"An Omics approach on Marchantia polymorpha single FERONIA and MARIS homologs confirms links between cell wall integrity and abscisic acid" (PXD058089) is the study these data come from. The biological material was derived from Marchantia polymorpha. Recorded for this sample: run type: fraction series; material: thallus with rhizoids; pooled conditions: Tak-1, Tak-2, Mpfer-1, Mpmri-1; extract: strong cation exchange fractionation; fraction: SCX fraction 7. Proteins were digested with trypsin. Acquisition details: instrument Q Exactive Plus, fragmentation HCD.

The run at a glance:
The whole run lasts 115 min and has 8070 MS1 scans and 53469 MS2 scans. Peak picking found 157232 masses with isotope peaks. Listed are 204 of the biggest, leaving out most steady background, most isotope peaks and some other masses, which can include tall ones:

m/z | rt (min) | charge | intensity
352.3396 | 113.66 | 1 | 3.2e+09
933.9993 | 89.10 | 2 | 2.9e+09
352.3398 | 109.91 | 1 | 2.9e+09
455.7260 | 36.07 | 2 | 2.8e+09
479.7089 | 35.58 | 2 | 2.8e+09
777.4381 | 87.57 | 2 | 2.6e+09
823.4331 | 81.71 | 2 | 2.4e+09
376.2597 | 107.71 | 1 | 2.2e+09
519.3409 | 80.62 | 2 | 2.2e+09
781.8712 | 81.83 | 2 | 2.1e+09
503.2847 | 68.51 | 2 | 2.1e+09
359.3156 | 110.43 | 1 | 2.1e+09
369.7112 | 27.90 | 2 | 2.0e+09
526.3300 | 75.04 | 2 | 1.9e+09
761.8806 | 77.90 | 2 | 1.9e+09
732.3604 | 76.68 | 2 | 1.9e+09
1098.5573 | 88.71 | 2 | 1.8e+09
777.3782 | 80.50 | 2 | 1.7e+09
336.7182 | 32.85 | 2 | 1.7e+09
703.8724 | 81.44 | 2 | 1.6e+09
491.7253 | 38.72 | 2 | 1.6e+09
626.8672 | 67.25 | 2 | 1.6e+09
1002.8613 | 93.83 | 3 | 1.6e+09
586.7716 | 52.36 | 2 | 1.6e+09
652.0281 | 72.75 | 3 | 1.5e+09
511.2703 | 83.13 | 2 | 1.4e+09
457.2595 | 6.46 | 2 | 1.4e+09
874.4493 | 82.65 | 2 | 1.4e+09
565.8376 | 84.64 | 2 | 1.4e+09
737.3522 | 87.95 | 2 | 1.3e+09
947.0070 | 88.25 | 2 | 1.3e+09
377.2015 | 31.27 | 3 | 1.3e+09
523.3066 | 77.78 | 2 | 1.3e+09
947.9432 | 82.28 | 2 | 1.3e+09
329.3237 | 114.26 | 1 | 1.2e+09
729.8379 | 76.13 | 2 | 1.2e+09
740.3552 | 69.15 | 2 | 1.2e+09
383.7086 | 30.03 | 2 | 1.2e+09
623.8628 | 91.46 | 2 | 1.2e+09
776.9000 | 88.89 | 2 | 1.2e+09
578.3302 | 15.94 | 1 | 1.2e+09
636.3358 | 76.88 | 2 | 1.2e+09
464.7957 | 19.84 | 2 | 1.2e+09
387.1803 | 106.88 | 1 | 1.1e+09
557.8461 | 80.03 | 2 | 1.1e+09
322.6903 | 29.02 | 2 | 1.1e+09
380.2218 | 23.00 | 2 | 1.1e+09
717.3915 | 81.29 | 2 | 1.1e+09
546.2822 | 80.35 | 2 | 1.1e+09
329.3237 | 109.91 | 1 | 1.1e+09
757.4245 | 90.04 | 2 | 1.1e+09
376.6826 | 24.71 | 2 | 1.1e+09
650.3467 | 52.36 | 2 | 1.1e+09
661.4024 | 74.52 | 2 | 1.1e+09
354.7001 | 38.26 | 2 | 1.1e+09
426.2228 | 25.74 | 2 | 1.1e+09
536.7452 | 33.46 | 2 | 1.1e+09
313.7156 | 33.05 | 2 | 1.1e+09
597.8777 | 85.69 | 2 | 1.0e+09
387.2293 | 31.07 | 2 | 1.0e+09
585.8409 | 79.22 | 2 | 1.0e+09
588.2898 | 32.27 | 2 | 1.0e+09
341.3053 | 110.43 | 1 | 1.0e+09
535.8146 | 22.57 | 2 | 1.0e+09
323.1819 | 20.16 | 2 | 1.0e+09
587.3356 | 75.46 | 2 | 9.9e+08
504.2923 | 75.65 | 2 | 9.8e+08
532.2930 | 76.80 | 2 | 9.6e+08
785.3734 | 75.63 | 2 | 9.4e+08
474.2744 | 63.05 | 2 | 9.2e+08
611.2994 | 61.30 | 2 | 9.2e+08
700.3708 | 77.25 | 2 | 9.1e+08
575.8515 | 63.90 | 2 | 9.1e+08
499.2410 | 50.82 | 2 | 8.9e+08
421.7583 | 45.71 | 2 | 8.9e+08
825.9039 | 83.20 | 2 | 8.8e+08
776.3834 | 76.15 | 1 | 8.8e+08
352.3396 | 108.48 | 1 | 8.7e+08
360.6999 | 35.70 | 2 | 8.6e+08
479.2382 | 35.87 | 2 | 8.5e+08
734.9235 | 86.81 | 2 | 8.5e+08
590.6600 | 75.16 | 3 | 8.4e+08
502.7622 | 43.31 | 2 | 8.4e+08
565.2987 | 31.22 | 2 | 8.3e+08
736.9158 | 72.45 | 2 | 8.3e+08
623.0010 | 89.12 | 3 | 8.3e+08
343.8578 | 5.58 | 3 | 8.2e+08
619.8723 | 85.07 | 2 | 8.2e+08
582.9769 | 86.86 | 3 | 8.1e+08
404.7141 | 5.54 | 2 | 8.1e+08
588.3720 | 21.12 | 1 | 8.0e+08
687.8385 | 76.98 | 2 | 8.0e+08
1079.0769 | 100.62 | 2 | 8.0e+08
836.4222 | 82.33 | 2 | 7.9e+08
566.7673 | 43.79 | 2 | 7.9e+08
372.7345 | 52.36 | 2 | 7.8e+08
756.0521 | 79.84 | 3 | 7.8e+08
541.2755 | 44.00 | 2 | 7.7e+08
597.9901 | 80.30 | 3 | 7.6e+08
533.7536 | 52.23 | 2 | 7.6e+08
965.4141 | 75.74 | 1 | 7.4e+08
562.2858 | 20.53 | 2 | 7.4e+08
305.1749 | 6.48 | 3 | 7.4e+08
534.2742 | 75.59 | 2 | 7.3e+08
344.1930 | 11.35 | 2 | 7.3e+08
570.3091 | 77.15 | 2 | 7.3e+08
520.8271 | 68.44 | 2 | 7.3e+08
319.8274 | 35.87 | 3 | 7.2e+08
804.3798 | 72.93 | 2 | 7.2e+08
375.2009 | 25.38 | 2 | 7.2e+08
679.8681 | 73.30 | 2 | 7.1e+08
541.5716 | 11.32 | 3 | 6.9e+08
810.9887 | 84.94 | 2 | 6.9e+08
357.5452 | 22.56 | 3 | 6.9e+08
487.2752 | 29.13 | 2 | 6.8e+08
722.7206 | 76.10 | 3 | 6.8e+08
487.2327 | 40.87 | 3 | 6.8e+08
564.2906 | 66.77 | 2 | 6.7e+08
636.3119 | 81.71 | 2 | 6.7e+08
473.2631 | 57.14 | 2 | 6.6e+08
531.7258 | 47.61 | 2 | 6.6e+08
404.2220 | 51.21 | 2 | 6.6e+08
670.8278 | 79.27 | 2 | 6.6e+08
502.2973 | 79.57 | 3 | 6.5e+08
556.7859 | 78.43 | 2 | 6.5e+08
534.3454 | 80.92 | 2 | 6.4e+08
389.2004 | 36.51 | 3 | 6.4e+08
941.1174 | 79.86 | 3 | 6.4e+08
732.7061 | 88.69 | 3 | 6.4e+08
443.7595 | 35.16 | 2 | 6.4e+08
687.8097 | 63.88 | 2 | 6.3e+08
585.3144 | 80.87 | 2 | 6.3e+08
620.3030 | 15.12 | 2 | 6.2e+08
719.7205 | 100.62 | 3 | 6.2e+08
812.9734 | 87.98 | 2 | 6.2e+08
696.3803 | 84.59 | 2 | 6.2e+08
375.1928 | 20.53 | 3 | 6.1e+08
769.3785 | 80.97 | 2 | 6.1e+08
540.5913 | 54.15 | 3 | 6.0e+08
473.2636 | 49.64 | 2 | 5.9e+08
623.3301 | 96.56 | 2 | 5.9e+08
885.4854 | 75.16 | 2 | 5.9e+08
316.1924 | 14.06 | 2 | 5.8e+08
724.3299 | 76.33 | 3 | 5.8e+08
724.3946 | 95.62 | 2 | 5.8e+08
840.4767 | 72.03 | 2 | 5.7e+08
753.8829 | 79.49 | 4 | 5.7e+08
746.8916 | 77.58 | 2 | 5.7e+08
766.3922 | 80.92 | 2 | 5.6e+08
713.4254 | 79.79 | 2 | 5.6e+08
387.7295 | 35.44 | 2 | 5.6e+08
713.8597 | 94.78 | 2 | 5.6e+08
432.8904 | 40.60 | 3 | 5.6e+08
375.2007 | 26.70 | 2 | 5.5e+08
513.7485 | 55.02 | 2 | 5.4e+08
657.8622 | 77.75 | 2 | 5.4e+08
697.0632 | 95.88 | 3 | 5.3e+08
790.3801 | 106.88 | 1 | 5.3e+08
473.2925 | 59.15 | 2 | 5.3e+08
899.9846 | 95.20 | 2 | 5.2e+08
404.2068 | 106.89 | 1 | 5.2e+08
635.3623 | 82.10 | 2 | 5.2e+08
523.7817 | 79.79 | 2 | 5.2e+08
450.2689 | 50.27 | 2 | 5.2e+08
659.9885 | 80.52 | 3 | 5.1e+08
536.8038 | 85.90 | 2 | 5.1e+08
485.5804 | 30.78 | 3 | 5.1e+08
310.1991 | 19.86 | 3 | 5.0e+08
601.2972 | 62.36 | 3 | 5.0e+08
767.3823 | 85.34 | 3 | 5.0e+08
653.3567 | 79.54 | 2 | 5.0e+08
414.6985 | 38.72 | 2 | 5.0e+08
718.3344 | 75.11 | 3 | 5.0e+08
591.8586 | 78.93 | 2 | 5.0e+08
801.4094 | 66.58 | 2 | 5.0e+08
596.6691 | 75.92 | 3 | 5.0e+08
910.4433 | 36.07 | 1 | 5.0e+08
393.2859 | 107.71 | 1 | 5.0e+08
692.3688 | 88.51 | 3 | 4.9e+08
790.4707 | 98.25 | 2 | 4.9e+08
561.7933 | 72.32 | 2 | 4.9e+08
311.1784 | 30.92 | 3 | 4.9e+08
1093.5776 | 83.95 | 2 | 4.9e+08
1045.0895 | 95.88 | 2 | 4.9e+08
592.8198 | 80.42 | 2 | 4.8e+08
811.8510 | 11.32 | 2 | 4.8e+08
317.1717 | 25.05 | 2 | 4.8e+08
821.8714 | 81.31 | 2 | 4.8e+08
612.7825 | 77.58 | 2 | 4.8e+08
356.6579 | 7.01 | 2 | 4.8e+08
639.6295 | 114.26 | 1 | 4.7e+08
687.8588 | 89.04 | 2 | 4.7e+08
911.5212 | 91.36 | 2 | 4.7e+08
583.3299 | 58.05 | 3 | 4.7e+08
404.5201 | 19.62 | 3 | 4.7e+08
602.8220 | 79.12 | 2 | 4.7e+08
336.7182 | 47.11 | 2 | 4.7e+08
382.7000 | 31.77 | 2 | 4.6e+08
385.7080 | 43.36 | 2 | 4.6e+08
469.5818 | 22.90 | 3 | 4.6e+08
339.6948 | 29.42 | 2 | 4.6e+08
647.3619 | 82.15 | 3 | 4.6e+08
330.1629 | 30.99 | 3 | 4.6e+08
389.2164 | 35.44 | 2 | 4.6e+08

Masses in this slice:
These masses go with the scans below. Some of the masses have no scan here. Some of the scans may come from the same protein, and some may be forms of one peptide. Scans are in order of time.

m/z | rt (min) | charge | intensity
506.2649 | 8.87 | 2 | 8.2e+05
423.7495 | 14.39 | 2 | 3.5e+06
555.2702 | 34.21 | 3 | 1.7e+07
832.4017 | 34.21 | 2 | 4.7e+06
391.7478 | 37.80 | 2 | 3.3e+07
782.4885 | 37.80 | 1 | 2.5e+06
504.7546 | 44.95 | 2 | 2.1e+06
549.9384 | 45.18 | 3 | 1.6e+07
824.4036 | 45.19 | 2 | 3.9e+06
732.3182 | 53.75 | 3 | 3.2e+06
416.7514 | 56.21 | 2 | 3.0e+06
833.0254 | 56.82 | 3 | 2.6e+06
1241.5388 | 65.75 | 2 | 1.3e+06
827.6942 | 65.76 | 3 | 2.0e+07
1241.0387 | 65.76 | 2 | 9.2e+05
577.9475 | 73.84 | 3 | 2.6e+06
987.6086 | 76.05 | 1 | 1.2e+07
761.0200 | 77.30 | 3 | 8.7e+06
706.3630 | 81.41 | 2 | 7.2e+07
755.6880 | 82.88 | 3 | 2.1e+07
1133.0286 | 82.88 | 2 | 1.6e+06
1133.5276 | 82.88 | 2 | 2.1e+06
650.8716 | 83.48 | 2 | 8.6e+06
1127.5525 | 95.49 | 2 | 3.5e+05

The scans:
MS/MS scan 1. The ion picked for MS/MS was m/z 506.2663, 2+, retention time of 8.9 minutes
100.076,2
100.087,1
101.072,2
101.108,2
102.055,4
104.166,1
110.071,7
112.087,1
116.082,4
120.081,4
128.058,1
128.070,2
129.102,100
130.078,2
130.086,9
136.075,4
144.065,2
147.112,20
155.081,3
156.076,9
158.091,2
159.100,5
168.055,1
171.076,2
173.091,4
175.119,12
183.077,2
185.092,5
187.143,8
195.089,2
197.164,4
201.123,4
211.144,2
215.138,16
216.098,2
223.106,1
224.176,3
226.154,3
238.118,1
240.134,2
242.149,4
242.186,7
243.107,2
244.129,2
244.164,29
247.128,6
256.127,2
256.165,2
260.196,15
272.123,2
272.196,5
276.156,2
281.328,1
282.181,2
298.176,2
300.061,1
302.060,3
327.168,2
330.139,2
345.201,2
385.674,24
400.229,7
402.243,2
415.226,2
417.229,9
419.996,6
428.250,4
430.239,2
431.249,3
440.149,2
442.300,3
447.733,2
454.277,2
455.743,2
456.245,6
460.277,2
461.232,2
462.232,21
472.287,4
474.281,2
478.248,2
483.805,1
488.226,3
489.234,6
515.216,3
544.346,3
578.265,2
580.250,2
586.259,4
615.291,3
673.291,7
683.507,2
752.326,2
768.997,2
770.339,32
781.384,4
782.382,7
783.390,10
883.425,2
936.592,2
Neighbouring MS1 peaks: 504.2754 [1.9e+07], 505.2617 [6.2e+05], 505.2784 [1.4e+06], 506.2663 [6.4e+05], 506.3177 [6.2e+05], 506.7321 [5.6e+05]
Likeliest peptide: KIPSAANSSH
How sure: 99%
Explained peaks: 101.11 = a(1) | 110.07 = imm. H | 156.08 = y(1) | 224.18 = b(2)-H2O | 242.19 = b(2) | 243.11 = y(2) | 330.14 = y(3) | 385.67 = y(8)++ | 515.22 = y(5) | 586.26 = y(6) | 673.29 = y(7) | 752.33 = y(8)-H2O | 770.34 = y(8) | 883.43 = y(9)

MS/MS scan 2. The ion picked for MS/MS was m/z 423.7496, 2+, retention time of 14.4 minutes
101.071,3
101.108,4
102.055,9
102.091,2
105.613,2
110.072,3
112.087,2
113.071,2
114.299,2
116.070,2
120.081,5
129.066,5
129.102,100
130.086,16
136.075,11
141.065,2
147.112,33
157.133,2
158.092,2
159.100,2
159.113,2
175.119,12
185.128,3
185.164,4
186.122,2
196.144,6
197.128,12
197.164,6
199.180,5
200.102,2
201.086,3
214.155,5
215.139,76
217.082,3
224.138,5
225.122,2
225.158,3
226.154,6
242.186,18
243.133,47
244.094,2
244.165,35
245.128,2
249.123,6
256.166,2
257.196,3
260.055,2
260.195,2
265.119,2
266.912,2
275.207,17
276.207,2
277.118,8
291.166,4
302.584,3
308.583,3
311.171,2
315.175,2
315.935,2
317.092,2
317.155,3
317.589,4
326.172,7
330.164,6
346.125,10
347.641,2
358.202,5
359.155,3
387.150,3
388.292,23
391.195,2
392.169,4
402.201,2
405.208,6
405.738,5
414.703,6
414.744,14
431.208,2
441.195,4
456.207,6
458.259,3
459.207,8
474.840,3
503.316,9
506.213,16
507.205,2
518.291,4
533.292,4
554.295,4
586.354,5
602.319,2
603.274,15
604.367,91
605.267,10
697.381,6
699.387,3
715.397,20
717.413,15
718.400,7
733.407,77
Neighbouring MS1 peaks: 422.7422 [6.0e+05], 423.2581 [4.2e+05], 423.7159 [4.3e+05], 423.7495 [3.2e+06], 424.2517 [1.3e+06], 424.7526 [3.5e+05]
Likeliest peptide: IETDLKK
How sure: 99%
Explained peaks: 101.11 = imm. K | 102.06 = imm. E | 129.10 = y(1)-H2O | 130.09 = y(1)-NH3 | 147.11 = y(1) | 215.14 = a(2) | 217.08 = internal-TD | 225.12 = b(2)-H2O | 242.19 = internal-LK | 243.13 = b(2) | 257.20 = y(2)-H2O | 275.21 = y(2) | 326.17 = b(3)-H2O | 330.16 = internal-TDL | 346.13 = internal-ETD | 358.20 = y(6)-H2O++ | 388.29 = y(3) | 414.74 = prec-H2O++ | 441.20 = b(4)-H2O | 458.26 = internal-TDLK | 459.21 = b(4) | 503.32 = y(4) | 586.35 = y(5)-H2O | 604.37 = y(5) | 715.40 = y(6)-H2O | 733.41 = y(6)

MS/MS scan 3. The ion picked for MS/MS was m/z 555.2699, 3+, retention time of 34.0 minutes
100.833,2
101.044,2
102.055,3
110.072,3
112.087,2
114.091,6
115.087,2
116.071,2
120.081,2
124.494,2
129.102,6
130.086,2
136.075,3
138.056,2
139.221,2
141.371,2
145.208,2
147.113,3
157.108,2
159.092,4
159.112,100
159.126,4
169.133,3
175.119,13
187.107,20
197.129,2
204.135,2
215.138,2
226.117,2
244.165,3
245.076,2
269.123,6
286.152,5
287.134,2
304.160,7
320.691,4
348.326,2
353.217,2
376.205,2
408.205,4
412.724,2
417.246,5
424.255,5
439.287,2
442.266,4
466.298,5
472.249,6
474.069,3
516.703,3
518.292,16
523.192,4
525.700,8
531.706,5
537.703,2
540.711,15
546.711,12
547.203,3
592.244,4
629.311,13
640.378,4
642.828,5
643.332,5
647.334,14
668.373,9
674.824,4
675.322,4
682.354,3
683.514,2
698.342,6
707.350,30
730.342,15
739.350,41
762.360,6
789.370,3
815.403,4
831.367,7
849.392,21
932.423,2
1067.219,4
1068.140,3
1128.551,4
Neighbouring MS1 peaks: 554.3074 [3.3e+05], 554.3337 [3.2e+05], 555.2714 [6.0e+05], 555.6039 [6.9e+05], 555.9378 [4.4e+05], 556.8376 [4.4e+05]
Likeliest peptide: SVERPVM[Oxidation]SDETIER
How sure: 99%
Explained peaks: 102.06 = imm. E | 112.09 = imm. R-NH3 | 157.11 = y(1)-H2O | 159.11 = a(2) | 169.13 = internal-PV-CO | 175.12 = y(1) | 187.11 = b(2) | 197.13 = internal-PV | 215.14 = internal-TI | 245.08 = internal-DE | 286.15 = y(2)-H2O | 287.13 = y(2)-NH3 | 304.16 = y(2) | 408.21 = b(7)++ | 417.25 = y(3) | 472.25 = b(4) | 518.29 = y(4) | 640.38 = a(6) | 642.83 = y(11)-CH4SO++ | 643.33 = y(11)-CH4SO++ isotope | 647.33 = y(5) | 668.37 = b(6) | 674.82 = y(11)++ | 675.32 = y(11)++ isotope | 707.35 = y(12)-CH4SO++ | 730.34 = y(12)-H2O++ | 739.35 = y(12)++ | 762.36 = y(6) | 815.40 = b(7) | 849.39 = y(7) | 932.42 = y(8)-CH4SO | 1128.55 = y(10)-CH4SO

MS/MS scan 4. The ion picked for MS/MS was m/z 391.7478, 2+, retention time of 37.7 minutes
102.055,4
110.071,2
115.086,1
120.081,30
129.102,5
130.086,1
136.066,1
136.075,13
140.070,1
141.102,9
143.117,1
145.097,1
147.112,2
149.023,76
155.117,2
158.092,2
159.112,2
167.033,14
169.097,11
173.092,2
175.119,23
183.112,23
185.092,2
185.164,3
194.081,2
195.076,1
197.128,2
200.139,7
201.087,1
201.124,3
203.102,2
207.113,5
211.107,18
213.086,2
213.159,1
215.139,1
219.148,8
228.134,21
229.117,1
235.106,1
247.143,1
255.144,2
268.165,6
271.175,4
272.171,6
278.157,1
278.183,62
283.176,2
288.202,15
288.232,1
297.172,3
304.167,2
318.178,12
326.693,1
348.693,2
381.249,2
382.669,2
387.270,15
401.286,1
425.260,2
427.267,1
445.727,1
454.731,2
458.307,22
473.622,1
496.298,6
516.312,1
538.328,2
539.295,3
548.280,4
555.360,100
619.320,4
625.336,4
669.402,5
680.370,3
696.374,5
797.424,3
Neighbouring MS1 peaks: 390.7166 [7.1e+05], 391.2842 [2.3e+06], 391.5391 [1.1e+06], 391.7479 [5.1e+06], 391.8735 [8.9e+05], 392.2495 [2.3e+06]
Likeliest peptide: LNPAVIR
How sure: 90%
Explained peaks: 141.10 = internal-PA-CO | 158.09 = y(1)-NH3 | 169.10 = internal-PA | 175.12 = y(1) | 185.16 = internal-VI-CO | 200.14 = a(2) | 211.11 = b(2)-NH3 | 213.16 = internal-VI | 228.13 = b(2) | 268.17 = internal-PAV | 271.18 = y(2)-NH3 | 278.18 = y(5)++ | 288.20 = y(2) | 326.69 = y(6)-NH3++ | 381.25 = internal-PAVI | 387.27 = y(3) | 458.31 = y(4) | 538.33 = y(5)-NH3 | 555.36 = y(5) | 669.40 = y(6)

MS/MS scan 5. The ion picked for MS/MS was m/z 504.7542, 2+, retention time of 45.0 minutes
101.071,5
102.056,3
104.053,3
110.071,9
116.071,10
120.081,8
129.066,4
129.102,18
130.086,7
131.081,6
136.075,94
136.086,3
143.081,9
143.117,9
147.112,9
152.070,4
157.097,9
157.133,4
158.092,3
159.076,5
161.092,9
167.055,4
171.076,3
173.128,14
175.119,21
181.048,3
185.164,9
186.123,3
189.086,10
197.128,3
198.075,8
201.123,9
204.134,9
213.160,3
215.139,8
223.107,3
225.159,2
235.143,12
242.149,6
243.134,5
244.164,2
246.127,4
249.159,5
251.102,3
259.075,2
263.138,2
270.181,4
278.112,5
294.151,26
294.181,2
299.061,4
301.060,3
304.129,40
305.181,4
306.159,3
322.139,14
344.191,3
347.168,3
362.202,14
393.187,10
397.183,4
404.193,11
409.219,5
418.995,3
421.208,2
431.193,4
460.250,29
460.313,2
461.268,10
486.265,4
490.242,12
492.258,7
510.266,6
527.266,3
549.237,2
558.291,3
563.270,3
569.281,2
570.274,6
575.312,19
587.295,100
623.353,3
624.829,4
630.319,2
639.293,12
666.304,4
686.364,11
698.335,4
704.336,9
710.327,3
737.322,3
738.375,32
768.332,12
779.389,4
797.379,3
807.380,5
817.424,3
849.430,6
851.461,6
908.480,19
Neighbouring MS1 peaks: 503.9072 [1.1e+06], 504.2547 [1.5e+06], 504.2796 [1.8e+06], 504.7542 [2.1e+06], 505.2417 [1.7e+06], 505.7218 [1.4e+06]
Likeliest peptide: ASYVPPSMR picked at isotope +1
How sure: 99%
Explained peaks: 104.05 = imm. M | 131.08 = a(2) | 136.08 = imm. Y | 158.09 = y(1)-NH3 | 159.08 = b(2) | 175.12 = y(1) | 197.13 = internal-VP | 223.11 = internal-SY-CO | 235.14 = internal-YV-CO | 251.10 = internal-SY | 263.14 = internal-YV | 294.15 = y(5)++ | 294.18 = internal-VPP | 304.13 = b(3)-H2O | 306.16 = y(2) | 322.14 = b(3) | 393.19 = y(3) | 421.21 = b(4) | 490.24 = y(4) | 569.28 = y(5)-H2O | 570.27 = y(5)-NH3 | 587.30 = y(5) | 686.36 = y(6) | 849.43 = y(7)

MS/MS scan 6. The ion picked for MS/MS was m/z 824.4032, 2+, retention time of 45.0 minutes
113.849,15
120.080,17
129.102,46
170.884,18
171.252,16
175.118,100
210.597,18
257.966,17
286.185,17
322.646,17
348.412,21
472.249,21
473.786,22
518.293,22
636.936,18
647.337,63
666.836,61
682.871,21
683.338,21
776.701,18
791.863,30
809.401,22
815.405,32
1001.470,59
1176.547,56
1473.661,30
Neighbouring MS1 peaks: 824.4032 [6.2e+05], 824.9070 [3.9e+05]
Against scan 3, the neutral mass is about 16.00 Da lighter. Shared peaks include scan 3's b(4), y(1), y(4) and y(5). Shifted by that mass, divided by the ion's charge: that scan's y(11)++ to 666.84.
Likeliest peptide: SVERPVMSDETIER
How sure: 90%
Explained peaks: 175.12 = y(1) | 472.25 = b(4) | 518.29 = y(4) | 647.34 = y(5) | 666.84 = y(11)++ | 815.41 = prec-H2O++ | 1001.47 = b(9) | 1176.55 = y(10) | 1473.66 = b(13)

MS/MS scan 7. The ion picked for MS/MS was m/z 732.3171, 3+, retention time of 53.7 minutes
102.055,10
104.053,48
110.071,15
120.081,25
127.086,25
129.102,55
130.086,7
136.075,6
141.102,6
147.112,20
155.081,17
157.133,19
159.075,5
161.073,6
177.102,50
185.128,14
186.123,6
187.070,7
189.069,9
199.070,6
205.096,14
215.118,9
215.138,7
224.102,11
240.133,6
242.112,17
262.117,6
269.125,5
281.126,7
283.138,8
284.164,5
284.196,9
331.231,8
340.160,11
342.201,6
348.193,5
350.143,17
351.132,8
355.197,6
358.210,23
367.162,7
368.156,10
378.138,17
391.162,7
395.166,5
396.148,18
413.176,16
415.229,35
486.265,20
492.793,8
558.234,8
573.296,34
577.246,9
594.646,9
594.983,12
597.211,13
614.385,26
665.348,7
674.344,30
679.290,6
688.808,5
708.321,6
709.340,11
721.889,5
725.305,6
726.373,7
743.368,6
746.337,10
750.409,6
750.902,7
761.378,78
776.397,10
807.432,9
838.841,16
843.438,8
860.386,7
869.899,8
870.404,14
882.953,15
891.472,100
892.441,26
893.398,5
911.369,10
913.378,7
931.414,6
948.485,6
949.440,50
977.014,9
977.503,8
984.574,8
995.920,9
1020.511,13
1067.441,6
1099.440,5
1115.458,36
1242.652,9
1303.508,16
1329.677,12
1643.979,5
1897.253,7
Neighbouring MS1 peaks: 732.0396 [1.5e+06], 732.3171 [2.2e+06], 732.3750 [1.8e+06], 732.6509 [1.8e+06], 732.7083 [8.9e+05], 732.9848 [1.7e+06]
Likeliest peptide: GFGEKPPGDDDMGMSTSAGPGGK
How sure: 99%
Explained peaks: 102.06 = imm. E | 104.05 = imm. M | 120.08 = imm. F | 129.10 = y(1)-H2O | 130.09 = y(1)-NH3 | 147.11 = y(1) | 177.10 = a(2) | 186.12 = y(2)-H2O | 205.10 = b(2) | 262.12 = b(3) | 269.13 = internal-GPGG | 283.14 = internal-AGPG | 355.20 = internal-EKP | 358.21 = y(4) | 367.16 = internal-PPGD | 391.16 = b(4) | 415.23 = y(5) | 486.27 = y(6) | 558.23 = b(11)++ | 573.30 = y(7) | 597.21 = internal-PPGDDD | 674.34 = y(8) | 743.37 = y(9)-H2O | 761.38 = y(9) | 838.84 = y(18)++ | 949.44 = y(11) | 995.92 = y(21)++ | 1115.46 = b(11) | 1303.51 = b(13)

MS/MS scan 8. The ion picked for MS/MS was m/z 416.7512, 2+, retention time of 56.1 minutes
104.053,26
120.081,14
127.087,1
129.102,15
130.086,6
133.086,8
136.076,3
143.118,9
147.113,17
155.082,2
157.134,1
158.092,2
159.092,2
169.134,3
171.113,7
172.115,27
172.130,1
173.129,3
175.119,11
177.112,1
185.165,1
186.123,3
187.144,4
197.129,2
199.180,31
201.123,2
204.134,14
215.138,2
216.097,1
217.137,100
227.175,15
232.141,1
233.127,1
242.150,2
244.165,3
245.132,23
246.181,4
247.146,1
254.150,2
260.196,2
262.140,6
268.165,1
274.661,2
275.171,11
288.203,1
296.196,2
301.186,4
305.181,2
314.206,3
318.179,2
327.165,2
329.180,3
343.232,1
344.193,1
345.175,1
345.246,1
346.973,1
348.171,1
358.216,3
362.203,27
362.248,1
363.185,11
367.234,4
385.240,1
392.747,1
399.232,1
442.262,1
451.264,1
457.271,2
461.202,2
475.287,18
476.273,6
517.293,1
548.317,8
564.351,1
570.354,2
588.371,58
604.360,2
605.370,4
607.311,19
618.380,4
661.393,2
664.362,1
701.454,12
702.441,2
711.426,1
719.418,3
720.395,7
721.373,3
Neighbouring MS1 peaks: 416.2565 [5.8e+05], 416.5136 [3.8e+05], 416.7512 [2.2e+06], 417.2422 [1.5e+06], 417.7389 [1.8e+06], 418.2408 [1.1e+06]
Likeliest peptide: MILLSAGK
How sure: 99%
Explained peaks: 104.05 = imm. M | 129.10 = y(1)-H2O | 130.09 = y(1)-NH3 | 147.11 = y(1) | 173.13 = internal-LS-CO | 186.12 = y(2)-H2O | 199.18 = internal-IL-CO | 201.12 = internal-LS | 204.13 = y(2) | 216.10 = internal-SAG | 217.14 = a(2) | 227.18 = internal-IL | 245.13 = b(2) | 275.17 = y(3) | 296.20 = internal-LLS-H2O | 314.21 = internal-LLS | 329.18 = internal-LSAG | 344.19 = y(4)-H2O | 345.18 = y(4)-NH3 | 358.22 = b(3) | 362.20 = y(4) | 457.27 = y(5)-H2O | 475.29 = y(5) | 588.37 = y(6) | 701.45 = y(7)

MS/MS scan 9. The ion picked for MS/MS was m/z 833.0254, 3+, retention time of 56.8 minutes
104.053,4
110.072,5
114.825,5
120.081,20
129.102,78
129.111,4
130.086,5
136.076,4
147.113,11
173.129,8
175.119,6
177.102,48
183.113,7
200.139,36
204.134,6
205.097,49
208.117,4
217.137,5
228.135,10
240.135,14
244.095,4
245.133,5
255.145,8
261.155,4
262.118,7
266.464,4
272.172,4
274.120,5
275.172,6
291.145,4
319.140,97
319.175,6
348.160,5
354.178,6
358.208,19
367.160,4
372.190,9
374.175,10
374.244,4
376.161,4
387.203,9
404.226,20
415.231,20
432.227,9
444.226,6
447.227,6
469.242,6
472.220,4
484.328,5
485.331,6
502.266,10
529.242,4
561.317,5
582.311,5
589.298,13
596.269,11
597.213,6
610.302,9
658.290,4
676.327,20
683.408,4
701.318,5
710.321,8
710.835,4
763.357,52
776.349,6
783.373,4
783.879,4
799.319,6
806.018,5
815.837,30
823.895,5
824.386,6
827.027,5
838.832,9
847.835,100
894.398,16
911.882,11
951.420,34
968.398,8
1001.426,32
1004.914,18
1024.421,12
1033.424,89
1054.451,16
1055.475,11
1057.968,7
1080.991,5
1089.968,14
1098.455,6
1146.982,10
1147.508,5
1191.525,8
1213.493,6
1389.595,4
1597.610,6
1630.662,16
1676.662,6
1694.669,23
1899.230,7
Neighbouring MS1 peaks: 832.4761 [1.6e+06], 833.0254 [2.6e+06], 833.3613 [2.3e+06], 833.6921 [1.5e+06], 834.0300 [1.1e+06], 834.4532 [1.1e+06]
Likeliest peptide: GFNIGGEKPPGDDDM[Oxidation]GMSSSSGPGGK
How sure: 99%
Explained peaks: 104.05 = imm. M | 120.08 = imm. F | 129.10 = y(1)-H2O | 130.09 = y(1)-NH3 | 147.11 = y(1) | 177.10 = a(2) | 200.14 = internal-NI-CO | 204.13 = y(2) | 205.10 = b(2) | 208.12 = y(5)++ | 228.14 = internal-NI | 244.10 = internal-GGE | 261.16 = y(3) | 262.12 = internal-FN | 291.15 = a(3) | 319.14 = b(3) | 358.21 = y(4) | 367.16 = internal-PPGD | 372.19 = internal-GGEK | 404.23 = a(4) | 415.23 = y(5) | 432.23 = b(4) | 472.22 = b(5)-NH3 | 502.27 = y(6) | 529.24 = b(6)-NH3 | 589.30 = y(7) | 597.21 = internal-PPGDDD | 658.29 = b(7)-NH3 | 676.33 = y(8) | 763.36 = y(9) | 799.32 = y(17)++ | 815.84 = y(18)-CH4SO++ | 827.03 = prec-H2O+++ | 838.83 = y(18)-H2O++ | 847.84 = y(18)++ | 894.40 = y(10) | 911.88 = y(19)++ | 951.42 = y(11) | 1001.43 = y(22)-CH4SO++ | 1004.91 = y(21)++ | 1024.42 = y(22)-H2O++ | 1033.42 = y(22)++ | 1057.97 = y(23)-CH4SO++ | 1089.97 = y(23)++ | 1098.46 = y(12) | 1146.98 = y(24)++ | 1213.49 = y(13) | 1597.61 = y(17) | 1630.66 = y(18)-CH4SO | 1676.66 = y(18)-H2O | 1694.67 = y(18)

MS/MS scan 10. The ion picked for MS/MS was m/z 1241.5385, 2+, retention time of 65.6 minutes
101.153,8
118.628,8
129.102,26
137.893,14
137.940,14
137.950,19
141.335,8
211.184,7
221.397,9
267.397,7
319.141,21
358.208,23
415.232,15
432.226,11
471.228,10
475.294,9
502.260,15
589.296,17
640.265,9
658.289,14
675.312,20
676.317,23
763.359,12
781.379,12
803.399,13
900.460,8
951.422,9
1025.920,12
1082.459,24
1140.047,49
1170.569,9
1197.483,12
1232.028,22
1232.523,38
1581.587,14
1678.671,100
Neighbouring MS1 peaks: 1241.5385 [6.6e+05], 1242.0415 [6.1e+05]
Likeliest peptide: GFNIGGEKPPGDDDMGMSSSSGPGGK picked at isotope +1
How sure: 99%
Explained peaks: 129.10 = y(1)-H2O | 319.14 = b(3) | 358.21 = y(4) | 415.23 = y(5) | 432.23 = b(4) | 471.23 = b(5)-H2O | 502.26 = y(6) | 589.30 = y(7) | 658.29 = b(7)-NH3 | 675.31 = b(7) | 676.32 = y(8) | 763.36 = y(9) | 803.40 = b(8) | 900.46 = b(9) | 951.42 = y(11) | 1082.46 = y(12) | 1197.48 = y(13) | 1232.03 = prec-H2O++ | 1232.52 = prec-NH3++ | 1678.67 = y(18)

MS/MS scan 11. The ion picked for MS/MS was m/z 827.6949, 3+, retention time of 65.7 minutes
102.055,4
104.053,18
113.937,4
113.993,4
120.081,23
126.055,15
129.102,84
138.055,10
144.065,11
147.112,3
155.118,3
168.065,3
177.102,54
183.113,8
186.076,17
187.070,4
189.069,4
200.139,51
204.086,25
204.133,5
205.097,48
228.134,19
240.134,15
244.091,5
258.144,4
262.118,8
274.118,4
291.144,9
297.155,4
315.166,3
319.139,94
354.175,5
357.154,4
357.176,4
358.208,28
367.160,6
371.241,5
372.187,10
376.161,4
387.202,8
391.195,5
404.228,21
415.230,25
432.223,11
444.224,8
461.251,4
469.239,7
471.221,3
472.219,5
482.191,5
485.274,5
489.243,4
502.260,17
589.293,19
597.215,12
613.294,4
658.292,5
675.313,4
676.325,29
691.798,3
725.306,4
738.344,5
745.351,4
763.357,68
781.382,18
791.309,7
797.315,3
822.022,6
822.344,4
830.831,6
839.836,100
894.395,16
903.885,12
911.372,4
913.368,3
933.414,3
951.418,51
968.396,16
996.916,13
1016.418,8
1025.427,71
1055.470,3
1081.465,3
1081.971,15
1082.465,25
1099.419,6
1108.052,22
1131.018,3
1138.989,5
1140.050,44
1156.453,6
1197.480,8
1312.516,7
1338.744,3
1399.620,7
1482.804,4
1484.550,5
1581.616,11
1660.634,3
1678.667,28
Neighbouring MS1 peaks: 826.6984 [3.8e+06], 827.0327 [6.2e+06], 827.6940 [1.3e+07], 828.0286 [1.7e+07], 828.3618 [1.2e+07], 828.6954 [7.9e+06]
Compared with scan 9, the neutral mass is about 15.99 Da lighter. Recurring here: that scan's y(4), y(5), y(6), y(7), y(8), y(9), y(10) and y(11). Moved by the same mass, divided by the ion's charge: scan 9's y(12) to 1082.47, y(13) to 1197.48, y(17) to 1581.62, y(17)++ to 791.31, y(18) to 1678.67.
Likeliest peptide: GFNIGGEKPPGDDDMGMSSSSGPGGK
How sure: 99%
Explained peaks: 102.06 = imm. E | 104.05 = imm. M | 120.08 = imm. F | 129.10 = y(1)-H2O | 147.11 = y(1) | 177.10 = a(2) | 187.07 = internal-GE | 189.07 = internal-MG | 200.14 = internal-NI-CO | 204.13 = y(2) | 205.10 = b(2) | 228.13 = internal-NI | 240.13 = internal-EK-H2O | 244.09 = internal-GGE | 258.14 = internal-EK | 262.12 = internal-FN | 291.14 = a(3) | 297.16 = internal-GEK-H2O | 315.17 = internal-GEK | 319.14 = b(3) | 357.18 = internal-IGGE | 358.21 = y(4) | 367.16 = internal-PPGD | 372.19 = internal-GGEK | 404.23 = a(4) | 415.23 = y(5) | 432.22 = b(4) | 461.25 = a(5) | 472.22 = b(5)-NH3 | 482.19 = internal-PPGDD | 489.24 = b(5) | 502.26 = y(6) | 589.29 = y(7) | 597.22 = internal-PPGDDD | 675.31 = b(7) | 676.33 = y(8) | 691.80 = b(14)-NH3++ | 745.35 = y(9)-H2O | 763.36 = y(9) | 791.31 = y(17)++ | 822.02 = prec-NH3+++ | 830.83 = y(18)-H2O++ | 839.84 = y(18)++ | 894.40 = y(10) | 903.89 = y(19)++ | 933.41 = y(11)-H2O | 951.42 = y(11) | 968.40 = y(20)++ | 996.92 = y(21)++ | 1016.42 = y(22)-H2O++ | 1025.43 = y(22)++ | 1081.97 = y(23)++ | 1082.47 = y(12) | 1138.99 = y(24)++ | 1197.48 = y(13) | 1312.52 = y(14) | 1399.62 = b(14) | 1484.55 = y(16) | 1581.62 = y(17) | 1678.67 = y(18)

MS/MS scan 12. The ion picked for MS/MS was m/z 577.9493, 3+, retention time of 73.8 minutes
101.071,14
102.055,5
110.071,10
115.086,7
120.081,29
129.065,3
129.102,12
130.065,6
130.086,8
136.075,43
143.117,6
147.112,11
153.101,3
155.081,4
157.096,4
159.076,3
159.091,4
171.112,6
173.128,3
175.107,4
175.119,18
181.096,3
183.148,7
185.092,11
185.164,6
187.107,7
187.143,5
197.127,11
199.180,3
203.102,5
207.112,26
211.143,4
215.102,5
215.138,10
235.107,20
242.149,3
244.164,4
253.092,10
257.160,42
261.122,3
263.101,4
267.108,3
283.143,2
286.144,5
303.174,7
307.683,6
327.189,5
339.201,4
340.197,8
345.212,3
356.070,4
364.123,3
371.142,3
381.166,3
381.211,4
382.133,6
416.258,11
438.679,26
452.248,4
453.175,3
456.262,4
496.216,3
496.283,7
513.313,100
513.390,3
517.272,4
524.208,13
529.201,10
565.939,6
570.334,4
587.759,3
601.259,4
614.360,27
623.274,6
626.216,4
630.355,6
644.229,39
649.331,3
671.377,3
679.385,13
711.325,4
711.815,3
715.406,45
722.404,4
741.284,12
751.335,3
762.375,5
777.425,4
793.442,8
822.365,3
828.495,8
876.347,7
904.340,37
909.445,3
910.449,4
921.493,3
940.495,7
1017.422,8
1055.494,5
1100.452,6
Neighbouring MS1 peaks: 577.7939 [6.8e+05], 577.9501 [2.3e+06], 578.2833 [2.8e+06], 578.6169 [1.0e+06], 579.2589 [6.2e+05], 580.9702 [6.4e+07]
Likeliest peptide: DFEHDPYLTTPIQR
How sure: 99%
Explained peaks: 101.07 = imm. Q | 102.06 = imm. E | 110.07 = imm. H | 120.08 = imm. F | 136.08 = imm. Y | 175.11 = internal-TT-CO | 175.12 = y(1) | 183.15 = internal-PI-CO | 185.09 = internal-TT-H2O | 187.14 = internal-LT-CO | 197.13 = internal-LT-H2O | 203.10 = internal-TT | 211.14 = internal-PI | 215.14 = internal-LT | 235.11 = a(2) | 242.15 = internal-IQ | 253.09 = internal-HD | 257.16 = y(4)++ | 261.12 = internal-PY | 263.10 = b(2) | 267.11 = internal-EH | 303.17 = y(2) | 307.68 = y(5)++ | 339.20 = internal-PIQ | 364.12 = internal-EHD-H2O | 371.14 = b(6)++ | 382.13 = internal-EHD | 416.26 = y(3) | 496.28 = y(8)++ | 513.31 = y(4) | 529.20 = b(4) | 601.26 = b(10)-H2O++ | 614.36 = y(5) | 626.22 = b(5)-H2O | 644.23 = b(5) | 715.41 = y(6) | 741.28 = b(6) | 828.50 = y(7) | 876.35 = a(7) | 904.34 = b(7) | 1017.42 = b(8) | 1100.45 = b(9)-H2O

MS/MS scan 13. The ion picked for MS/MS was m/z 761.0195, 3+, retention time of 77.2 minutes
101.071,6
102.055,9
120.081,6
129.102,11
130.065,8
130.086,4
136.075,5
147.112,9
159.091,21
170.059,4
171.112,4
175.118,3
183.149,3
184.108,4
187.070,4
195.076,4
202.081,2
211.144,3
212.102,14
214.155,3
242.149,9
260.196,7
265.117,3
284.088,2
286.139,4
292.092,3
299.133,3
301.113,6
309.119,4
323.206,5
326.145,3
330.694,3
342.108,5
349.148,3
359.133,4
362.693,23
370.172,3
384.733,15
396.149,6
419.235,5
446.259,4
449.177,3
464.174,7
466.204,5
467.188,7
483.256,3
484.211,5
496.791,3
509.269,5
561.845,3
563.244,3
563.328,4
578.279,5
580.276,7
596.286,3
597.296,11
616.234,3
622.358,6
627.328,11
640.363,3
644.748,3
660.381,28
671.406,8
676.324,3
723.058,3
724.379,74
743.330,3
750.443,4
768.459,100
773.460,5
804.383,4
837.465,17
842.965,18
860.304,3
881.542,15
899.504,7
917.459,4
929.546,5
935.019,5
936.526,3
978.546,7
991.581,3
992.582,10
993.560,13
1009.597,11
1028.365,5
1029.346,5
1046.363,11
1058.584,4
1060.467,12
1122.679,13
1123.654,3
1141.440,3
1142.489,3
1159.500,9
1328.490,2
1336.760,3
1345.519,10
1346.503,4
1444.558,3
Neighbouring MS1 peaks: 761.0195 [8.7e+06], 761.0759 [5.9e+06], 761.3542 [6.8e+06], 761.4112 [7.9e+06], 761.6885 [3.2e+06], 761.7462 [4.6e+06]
Likeliest peptide: WGDAADEDEGIEGVLPPM[Oxidation]HVK
How sure: 99%
Explained peaks: 102.06 = imm. E | 129.10 = y(1)-H2O | 130.09 = y(1)-NH3 | 147.11 = y(1) | 159.09 = imm. W | 286.14 = internal-EGV | 330.69 = y(6)-CH4SO++ | 359.13 = b(3) | 362.69 = y(6)++ | 419.24 = y(7)++ | 563.33 = y(5)-CH4SO | 616.23 = b(6) | 627.33 = y(5) | 660.38 = y(6)-CH4SO | 724.38 = y(6) | 773.46 = y(7)-CH4SO | 837.47 = y(7) | 860.30 = b(8) | 936.53 = y(8) | 993.56 = y(9) | 1028.37 = b(10)-H2O | 1046.36 = b(10) | 1141.44 = b(11)-H2O | 1345.52 = b(13)
Another precursor seems to contribute: NPNSAIYGQDVIQIPPKGELK, charge 3, m/z 761.08; its peaks: 212.10 = b(2) | 260.20 = y(2) | 326.15 = b(3) | 446.26 = y(4) | 484.21 = b(5) | 597.30 = b(6) | 671.41 = y(6) | 768.46 = y(7) | 881.54 = y(8) | 1009.60 = y(9) | 1060.47 = b(10) | 1122.68 = y(10)

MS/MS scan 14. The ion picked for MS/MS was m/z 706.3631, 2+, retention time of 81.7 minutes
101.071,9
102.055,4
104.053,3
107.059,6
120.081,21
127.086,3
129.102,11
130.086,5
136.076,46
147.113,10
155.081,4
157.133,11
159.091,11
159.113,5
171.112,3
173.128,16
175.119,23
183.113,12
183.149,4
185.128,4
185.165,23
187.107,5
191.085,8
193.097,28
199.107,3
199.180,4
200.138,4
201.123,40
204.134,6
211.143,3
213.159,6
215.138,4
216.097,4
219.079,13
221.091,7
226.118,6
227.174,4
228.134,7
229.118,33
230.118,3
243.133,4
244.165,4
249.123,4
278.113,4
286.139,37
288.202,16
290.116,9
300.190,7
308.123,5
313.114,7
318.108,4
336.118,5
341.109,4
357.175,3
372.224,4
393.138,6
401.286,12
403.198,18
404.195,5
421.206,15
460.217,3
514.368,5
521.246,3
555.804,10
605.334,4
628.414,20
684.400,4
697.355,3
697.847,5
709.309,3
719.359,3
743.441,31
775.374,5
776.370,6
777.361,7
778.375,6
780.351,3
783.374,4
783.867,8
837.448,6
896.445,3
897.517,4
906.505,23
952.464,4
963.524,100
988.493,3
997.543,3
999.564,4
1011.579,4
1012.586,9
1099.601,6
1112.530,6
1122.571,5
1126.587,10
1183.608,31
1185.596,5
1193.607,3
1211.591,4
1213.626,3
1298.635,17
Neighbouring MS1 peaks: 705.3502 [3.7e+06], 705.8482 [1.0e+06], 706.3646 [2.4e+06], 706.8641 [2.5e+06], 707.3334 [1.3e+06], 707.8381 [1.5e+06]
Likeliest peptide: LDGYGYDNLILR
How sure: 99%
Explained peaks: 136.08 = imm. Y | 175.12 = y(1) | 193.10 = internal-GY-CO | 199.18 = internal-LI-CO | 200.14 = internal-NL-CO | 201.12 = a(2) | 221.09 = internal-GY | 227.17 = internal-LI | 228.13 = internal-NL | 229.12 = b(2) | 278.11 = internal-GYG | 286.14 = b(3) | 288.20 = y(2) | 336.12 = internal-DGY | 372.22 = y(6)++ | 393.14 = internal-YDN | 401.29 = y(3) | 514.37 = y(4) | 628.41 = y(5) | 697.36 = prec-H2O++ | 697.85 = prec-NH3++ | 743.44 = y(6) | 906.51 = y(7) | 963.52 = y(8) | 1126.59 = y(9) | 1183.61 = y(10) | 1298.64 = y(11)

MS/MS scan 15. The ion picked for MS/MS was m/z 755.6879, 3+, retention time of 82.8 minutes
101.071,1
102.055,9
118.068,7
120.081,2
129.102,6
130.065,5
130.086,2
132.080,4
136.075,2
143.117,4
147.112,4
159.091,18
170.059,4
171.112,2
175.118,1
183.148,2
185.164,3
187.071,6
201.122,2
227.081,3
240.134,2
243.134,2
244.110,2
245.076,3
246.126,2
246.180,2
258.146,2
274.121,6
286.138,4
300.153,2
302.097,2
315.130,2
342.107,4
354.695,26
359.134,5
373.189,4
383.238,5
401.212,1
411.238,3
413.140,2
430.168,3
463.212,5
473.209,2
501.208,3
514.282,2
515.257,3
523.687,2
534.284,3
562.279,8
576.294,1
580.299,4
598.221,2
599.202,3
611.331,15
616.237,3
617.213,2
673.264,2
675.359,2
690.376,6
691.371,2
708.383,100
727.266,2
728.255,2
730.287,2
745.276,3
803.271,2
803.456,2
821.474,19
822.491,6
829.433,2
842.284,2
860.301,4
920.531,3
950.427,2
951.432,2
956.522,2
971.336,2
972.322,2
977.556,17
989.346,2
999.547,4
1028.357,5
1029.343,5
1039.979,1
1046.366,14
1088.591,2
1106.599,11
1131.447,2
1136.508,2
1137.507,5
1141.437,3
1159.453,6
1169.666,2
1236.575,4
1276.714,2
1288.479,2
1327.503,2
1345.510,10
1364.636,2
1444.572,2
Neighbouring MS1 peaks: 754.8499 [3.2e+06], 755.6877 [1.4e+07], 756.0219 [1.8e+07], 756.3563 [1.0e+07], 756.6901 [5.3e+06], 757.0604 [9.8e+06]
Against scan 13, the neutral mass is about 15.99 Da lighter. Shared peaks include scan 13's b(3), b(6), b(8), b(10), b(13) and y(1). Moved by the same mass, divided by the ion's charge: scan 13's y(5) to 611.33, y(6) to 708.38, y(6)++ to 354.70, y(7) to 821.47, y(7)++ to 411.24.
Likeliest peptide: WGDAADEDEGIEGVLPPMHVK
How sure: 99%
Explained peaks: 102.06 = imm. E | 129.10 = y(1)-H2O | 130.09 = y(1)-NH3 | 143.12 = internal-GI-CO | 147.11 = y(1) | 159.09 = imm. W | 171.11 = internal-GI | 187.07 = internal-DA | 243.13 = internal-IE | 244.11 = b(2) | 245.08 = internal-DE | 246.18 = y(2) | 286.14 = internal-EGV | 300.15 = internal-EGI | 302.10 = internal-DEG | 315.13 = internal-GDAA | 354.70 = y(6)++ | 359.13 = b(3) | 383.24 = y(3) | 411.24 = y(7)++ | 430.17 = b(4) | 463.21 = internal-PPMH | 473.21 = a(5) | 501.21 = b(5) | 514.28 = y(4) | 562.28 = internal-PPMHV | 598.22 = b(6)-H2O | 611.33 = y(5) | 616.24 = b(6) | 708.38 = y(6) | 727.27 = b(7)-H2O | 745.28 = b(7) | 821.47 = y(7) | 842.28 = b(8)-H2O | 860.30 = b(8) | 920.53 = y(8) | 971.34 = b(9)-H2O | 977.56 = y(9) | 989.35 = b(9) | 1028.36 = b(10)-H2O | 1039.98 = y(20)++ | 1046.37 = b(10) | 1088.59 = y(10)-H2O | 1106.60 = y(10) | 1141.44 = b(11)-H2O | 1159.45 = b(11) | 1276.71 = y(12) | 1288.48 = b(12) | 1327.50 = b(13)-H2O | 1345.51 = b(13) | 1444.57 = b(14)

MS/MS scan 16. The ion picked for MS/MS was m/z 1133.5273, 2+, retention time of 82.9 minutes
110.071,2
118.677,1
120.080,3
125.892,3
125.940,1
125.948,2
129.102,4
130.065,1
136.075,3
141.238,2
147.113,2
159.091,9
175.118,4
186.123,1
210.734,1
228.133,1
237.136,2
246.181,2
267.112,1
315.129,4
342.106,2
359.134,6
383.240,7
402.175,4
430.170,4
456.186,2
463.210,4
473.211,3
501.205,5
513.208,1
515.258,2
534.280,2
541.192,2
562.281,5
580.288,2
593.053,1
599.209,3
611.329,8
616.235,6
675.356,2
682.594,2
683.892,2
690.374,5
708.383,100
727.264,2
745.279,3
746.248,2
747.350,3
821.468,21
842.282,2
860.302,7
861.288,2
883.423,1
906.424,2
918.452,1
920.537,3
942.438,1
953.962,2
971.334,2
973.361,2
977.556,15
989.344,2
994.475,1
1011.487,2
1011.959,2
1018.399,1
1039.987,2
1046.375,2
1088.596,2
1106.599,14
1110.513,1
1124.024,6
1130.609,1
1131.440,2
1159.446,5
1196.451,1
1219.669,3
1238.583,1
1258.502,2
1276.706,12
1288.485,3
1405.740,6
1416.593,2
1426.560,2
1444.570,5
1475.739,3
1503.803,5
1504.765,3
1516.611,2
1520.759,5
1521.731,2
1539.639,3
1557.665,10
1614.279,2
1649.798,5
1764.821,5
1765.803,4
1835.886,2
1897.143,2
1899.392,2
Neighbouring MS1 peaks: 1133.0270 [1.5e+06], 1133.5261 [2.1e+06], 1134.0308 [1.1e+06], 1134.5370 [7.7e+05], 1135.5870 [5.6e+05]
Likeliest peptide: WGDAADEDEGIEGVLPPMHVK picked at isotope +1
How sure: 99%
Explained peaks: 110.07 = imm. H | 129.10 = y(1)-H2O | 147.11 = y(1) | 159.09 = imm. W | 237.14 = internal-HV | 246.18 = y(2) | 315.13 = internal-GDAA | 359.13 = b(3) | 383.24 = y(3) | 402.18 = a(4) | 430.17 = b(4) | 463.21 = internal-PPMH | 473.21 = a(5) | 501.21 = b(5) | 562.28 = internal-PPMHV | 611.33 = y(5) | 616.24 = b(6) | 708.38 = y(6) | 727.26 = b(7)-H2O | 745.28 = b(7) | 821.47 = y(7) | 842.28 = b(8)-H2O | 860.30 = b(8) | 918.45 = y(17)++ | 920.54 = y(8) | 953.96 = y(18)++ | 971.33 = b(9)-H2O | 977.56 = y(9) | 989.34 = b(9) | 1011.49 = y(19)++ | 1039.99 = y(20)++ | 1046.38 = b(10) | 1088.60 = y(10)-H2O | 1106.60 = y(10) | 1124.02 = prec-H2O++ | 1159.45 = b(11) | 1219.67 = y(11) | 1276.71 = y(12) | 1288.49 = b(12) | 1405.74 = y(13) | 1416.59 = a(14) | 1426.56 = b(14)-H2O | 1444.57 = b(14) | 1520.76 = y(14) | 1539.64 = b(15)-H2O | 1557.67 = b(15) | 1649.80 = y(15) | 1764.82 = y(16) | 1835.89 = y(17)

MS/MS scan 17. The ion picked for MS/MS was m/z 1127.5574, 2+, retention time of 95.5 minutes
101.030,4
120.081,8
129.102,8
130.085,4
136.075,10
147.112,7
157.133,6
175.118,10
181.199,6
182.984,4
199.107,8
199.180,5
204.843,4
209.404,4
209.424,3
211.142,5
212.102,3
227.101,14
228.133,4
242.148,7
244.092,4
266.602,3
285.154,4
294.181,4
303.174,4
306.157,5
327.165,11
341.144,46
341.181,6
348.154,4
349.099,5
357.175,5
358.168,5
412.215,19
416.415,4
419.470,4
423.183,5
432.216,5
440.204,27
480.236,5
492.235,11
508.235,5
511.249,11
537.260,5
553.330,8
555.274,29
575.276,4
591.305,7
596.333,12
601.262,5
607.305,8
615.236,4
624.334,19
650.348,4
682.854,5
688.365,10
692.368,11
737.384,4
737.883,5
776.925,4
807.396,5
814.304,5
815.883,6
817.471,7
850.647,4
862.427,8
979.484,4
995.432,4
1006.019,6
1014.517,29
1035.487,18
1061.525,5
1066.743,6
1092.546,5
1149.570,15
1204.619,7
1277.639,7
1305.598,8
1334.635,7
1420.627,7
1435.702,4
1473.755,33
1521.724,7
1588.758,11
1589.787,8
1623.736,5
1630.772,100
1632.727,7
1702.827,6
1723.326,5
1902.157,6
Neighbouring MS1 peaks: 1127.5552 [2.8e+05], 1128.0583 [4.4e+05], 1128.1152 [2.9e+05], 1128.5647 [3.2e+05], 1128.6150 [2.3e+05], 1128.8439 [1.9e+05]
Likeliest peptide: ALPENVPLDEDEDLIVWMR
How sure: 99%
Explained peaks: 157.13 = a(2) | 175.12 = y(1) | 306.16 = y(2) | 341.14 = internal-PEN | 492.24 = y(3) | 508.24 = b(5)-NH3 | 537.26 = internal-PENVP | 591.31 = y(4) | 596.33 = a(6) | 607.31 = b(6)-NH3 | 624.33 = b(6) | 650.35 = internal-PENVPL | 815.88 = y(13)++ | 817.47 = y(6) | 1035.49 = y(17)++ | 1061.53 = y(8) | 1305.60 = y(10) | 1420.63 = y(11) | 1630.77 = y(13)

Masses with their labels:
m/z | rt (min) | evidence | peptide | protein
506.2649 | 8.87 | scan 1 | KIPSAANSSH | ALA-interacting subunit (A0AAF6BZC4)
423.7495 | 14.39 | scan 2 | IETDLKK | ALA-interacting subunit (A0AAF6BZC4)
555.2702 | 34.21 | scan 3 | SVERPVM[Oxidation]SDETIER | Tyrosine--tRNA ligase (A0A176W3P8)
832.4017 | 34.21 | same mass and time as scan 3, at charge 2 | SVERPVM[Oxidation]SDETIER | Tyrosine--tRNA ligase (A0A176W3P8)
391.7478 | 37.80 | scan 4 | LNPAVIR | Eukaryotic translation initiation factor 3 subunit G (A0A176W2J8)
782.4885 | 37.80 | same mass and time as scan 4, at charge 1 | LNPAVIR | Eukaryotic translation initiation factor 3 subunit G (A0A176W2J8)
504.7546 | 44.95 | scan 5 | ASYVPPSMR picked at isotope +1 | Eukaryotic translation initiation factor 3 subunit G (A0A176W2J8)
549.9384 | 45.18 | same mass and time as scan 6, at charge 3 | SVERPVMSDETIER | Tyrosine--tRNA ligase (A0A176W3P8)
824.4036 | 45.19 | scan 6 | SVERPVMSDETIER | Tyrosine--tRNA ligase (A0A176W3P8)
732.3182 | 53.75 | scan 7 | GFGEKPPGDDDMGMSTSAGPGGK | a variant or close relative of Eukaryotic translation initiation factor 3 subunit G (A0A176W2J8)
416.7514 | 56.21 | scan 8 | MILLSAGK | Tyrosine--tRNA ligase (A0A176W3P8)
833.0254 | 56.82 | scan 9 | GFNIGGEKPPGDDDM[Oxidation]GMSSSSGPGGK | Eukaryotic translation initiation factor 3 subunit G (A0A176W2J8)
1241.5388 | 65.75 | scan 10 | GFNIGGEKPPGDDDMGMSSSSGPGGK picked at isotope +1 | Eukaryotic translation initiation factor 3 subunit G (A0A176W2J8)
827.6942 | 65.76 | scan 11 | GFNIGGEKPPGDDDMGMSSSSGPGGK | Eukaryotic translation initiation factor 3 subunit G (A0A176W2J8)
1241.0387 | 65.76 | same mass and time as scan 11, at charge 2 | GFNIGGEKPPGDDDMGMSSSSGPGGK | Eukaryotic translation initiation factor 3 subunit G (A0A176W2J8)
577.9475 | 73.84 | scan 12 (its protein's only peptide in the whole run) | DFEHDPYLTTPIQR | riboflavin kinase (A0A176VGX9) (rests on one peptide)
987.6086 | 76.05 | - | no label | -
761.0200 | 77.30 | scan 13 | WGDAADEDEGIEGVLPPM[Oxidation]HVK | a variant or close relative of Eukaryotic translation initiation factor 3 subunit G (A0A176W2J8)
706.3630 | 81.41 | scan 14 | LDGYGYDNLILR | Eukaryotic translation initiation factor 3 subunit G (A0A176W2J8)
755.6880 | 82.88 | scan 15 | WGDAADEDEGIEGVLPPMHVK | a variant or close relative of Eukaryotic translation initiation factor 3 subunit G (A0A176W2J8)
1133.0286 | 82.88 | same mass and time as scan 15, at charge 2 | WGDAADEDEGIEGVLPPMHVK | a variant or close relative of Eukaryotic translation initiation factor 3 subunit G (A0A176W2J8)
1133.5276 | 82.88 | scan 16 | WGDAADEDEGIEGVLPPMHVK picked at isotope +1 | a variant or close relative of Eukaryotic translation initiation factor 3 subunit G (A0A176W2J8)
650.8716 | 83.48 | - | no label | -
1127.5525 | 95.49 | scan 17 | ALPENVPLDEDEDLIVWMR | ALA-interacting subunit (A0AAF6BZC4)

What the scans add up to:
- Scans 1, 2 and 17: 3 peptides of ALA-interacting subunit (Mp_7g13890, A0AAF6BZC4). These scans cover residues 236-254, 268-274 and 352-361 of its 361 residues.
- Scans 3, 6 and 8: 2 peptides of Tyrosine--tRNA ligase (AXG93_4278s1140, A0A176W3P8). These scans cover residues 221-234 and 556-563 of its 652 residues.
- Scans 4, 5, 7, 9, 10, 11, 13, 14, 15 and 16: 6 peptides of Eukaryotic translation initiation factor 3 subunit G (AXG93_131s1360, A0A176W2J8) or of its close relatives.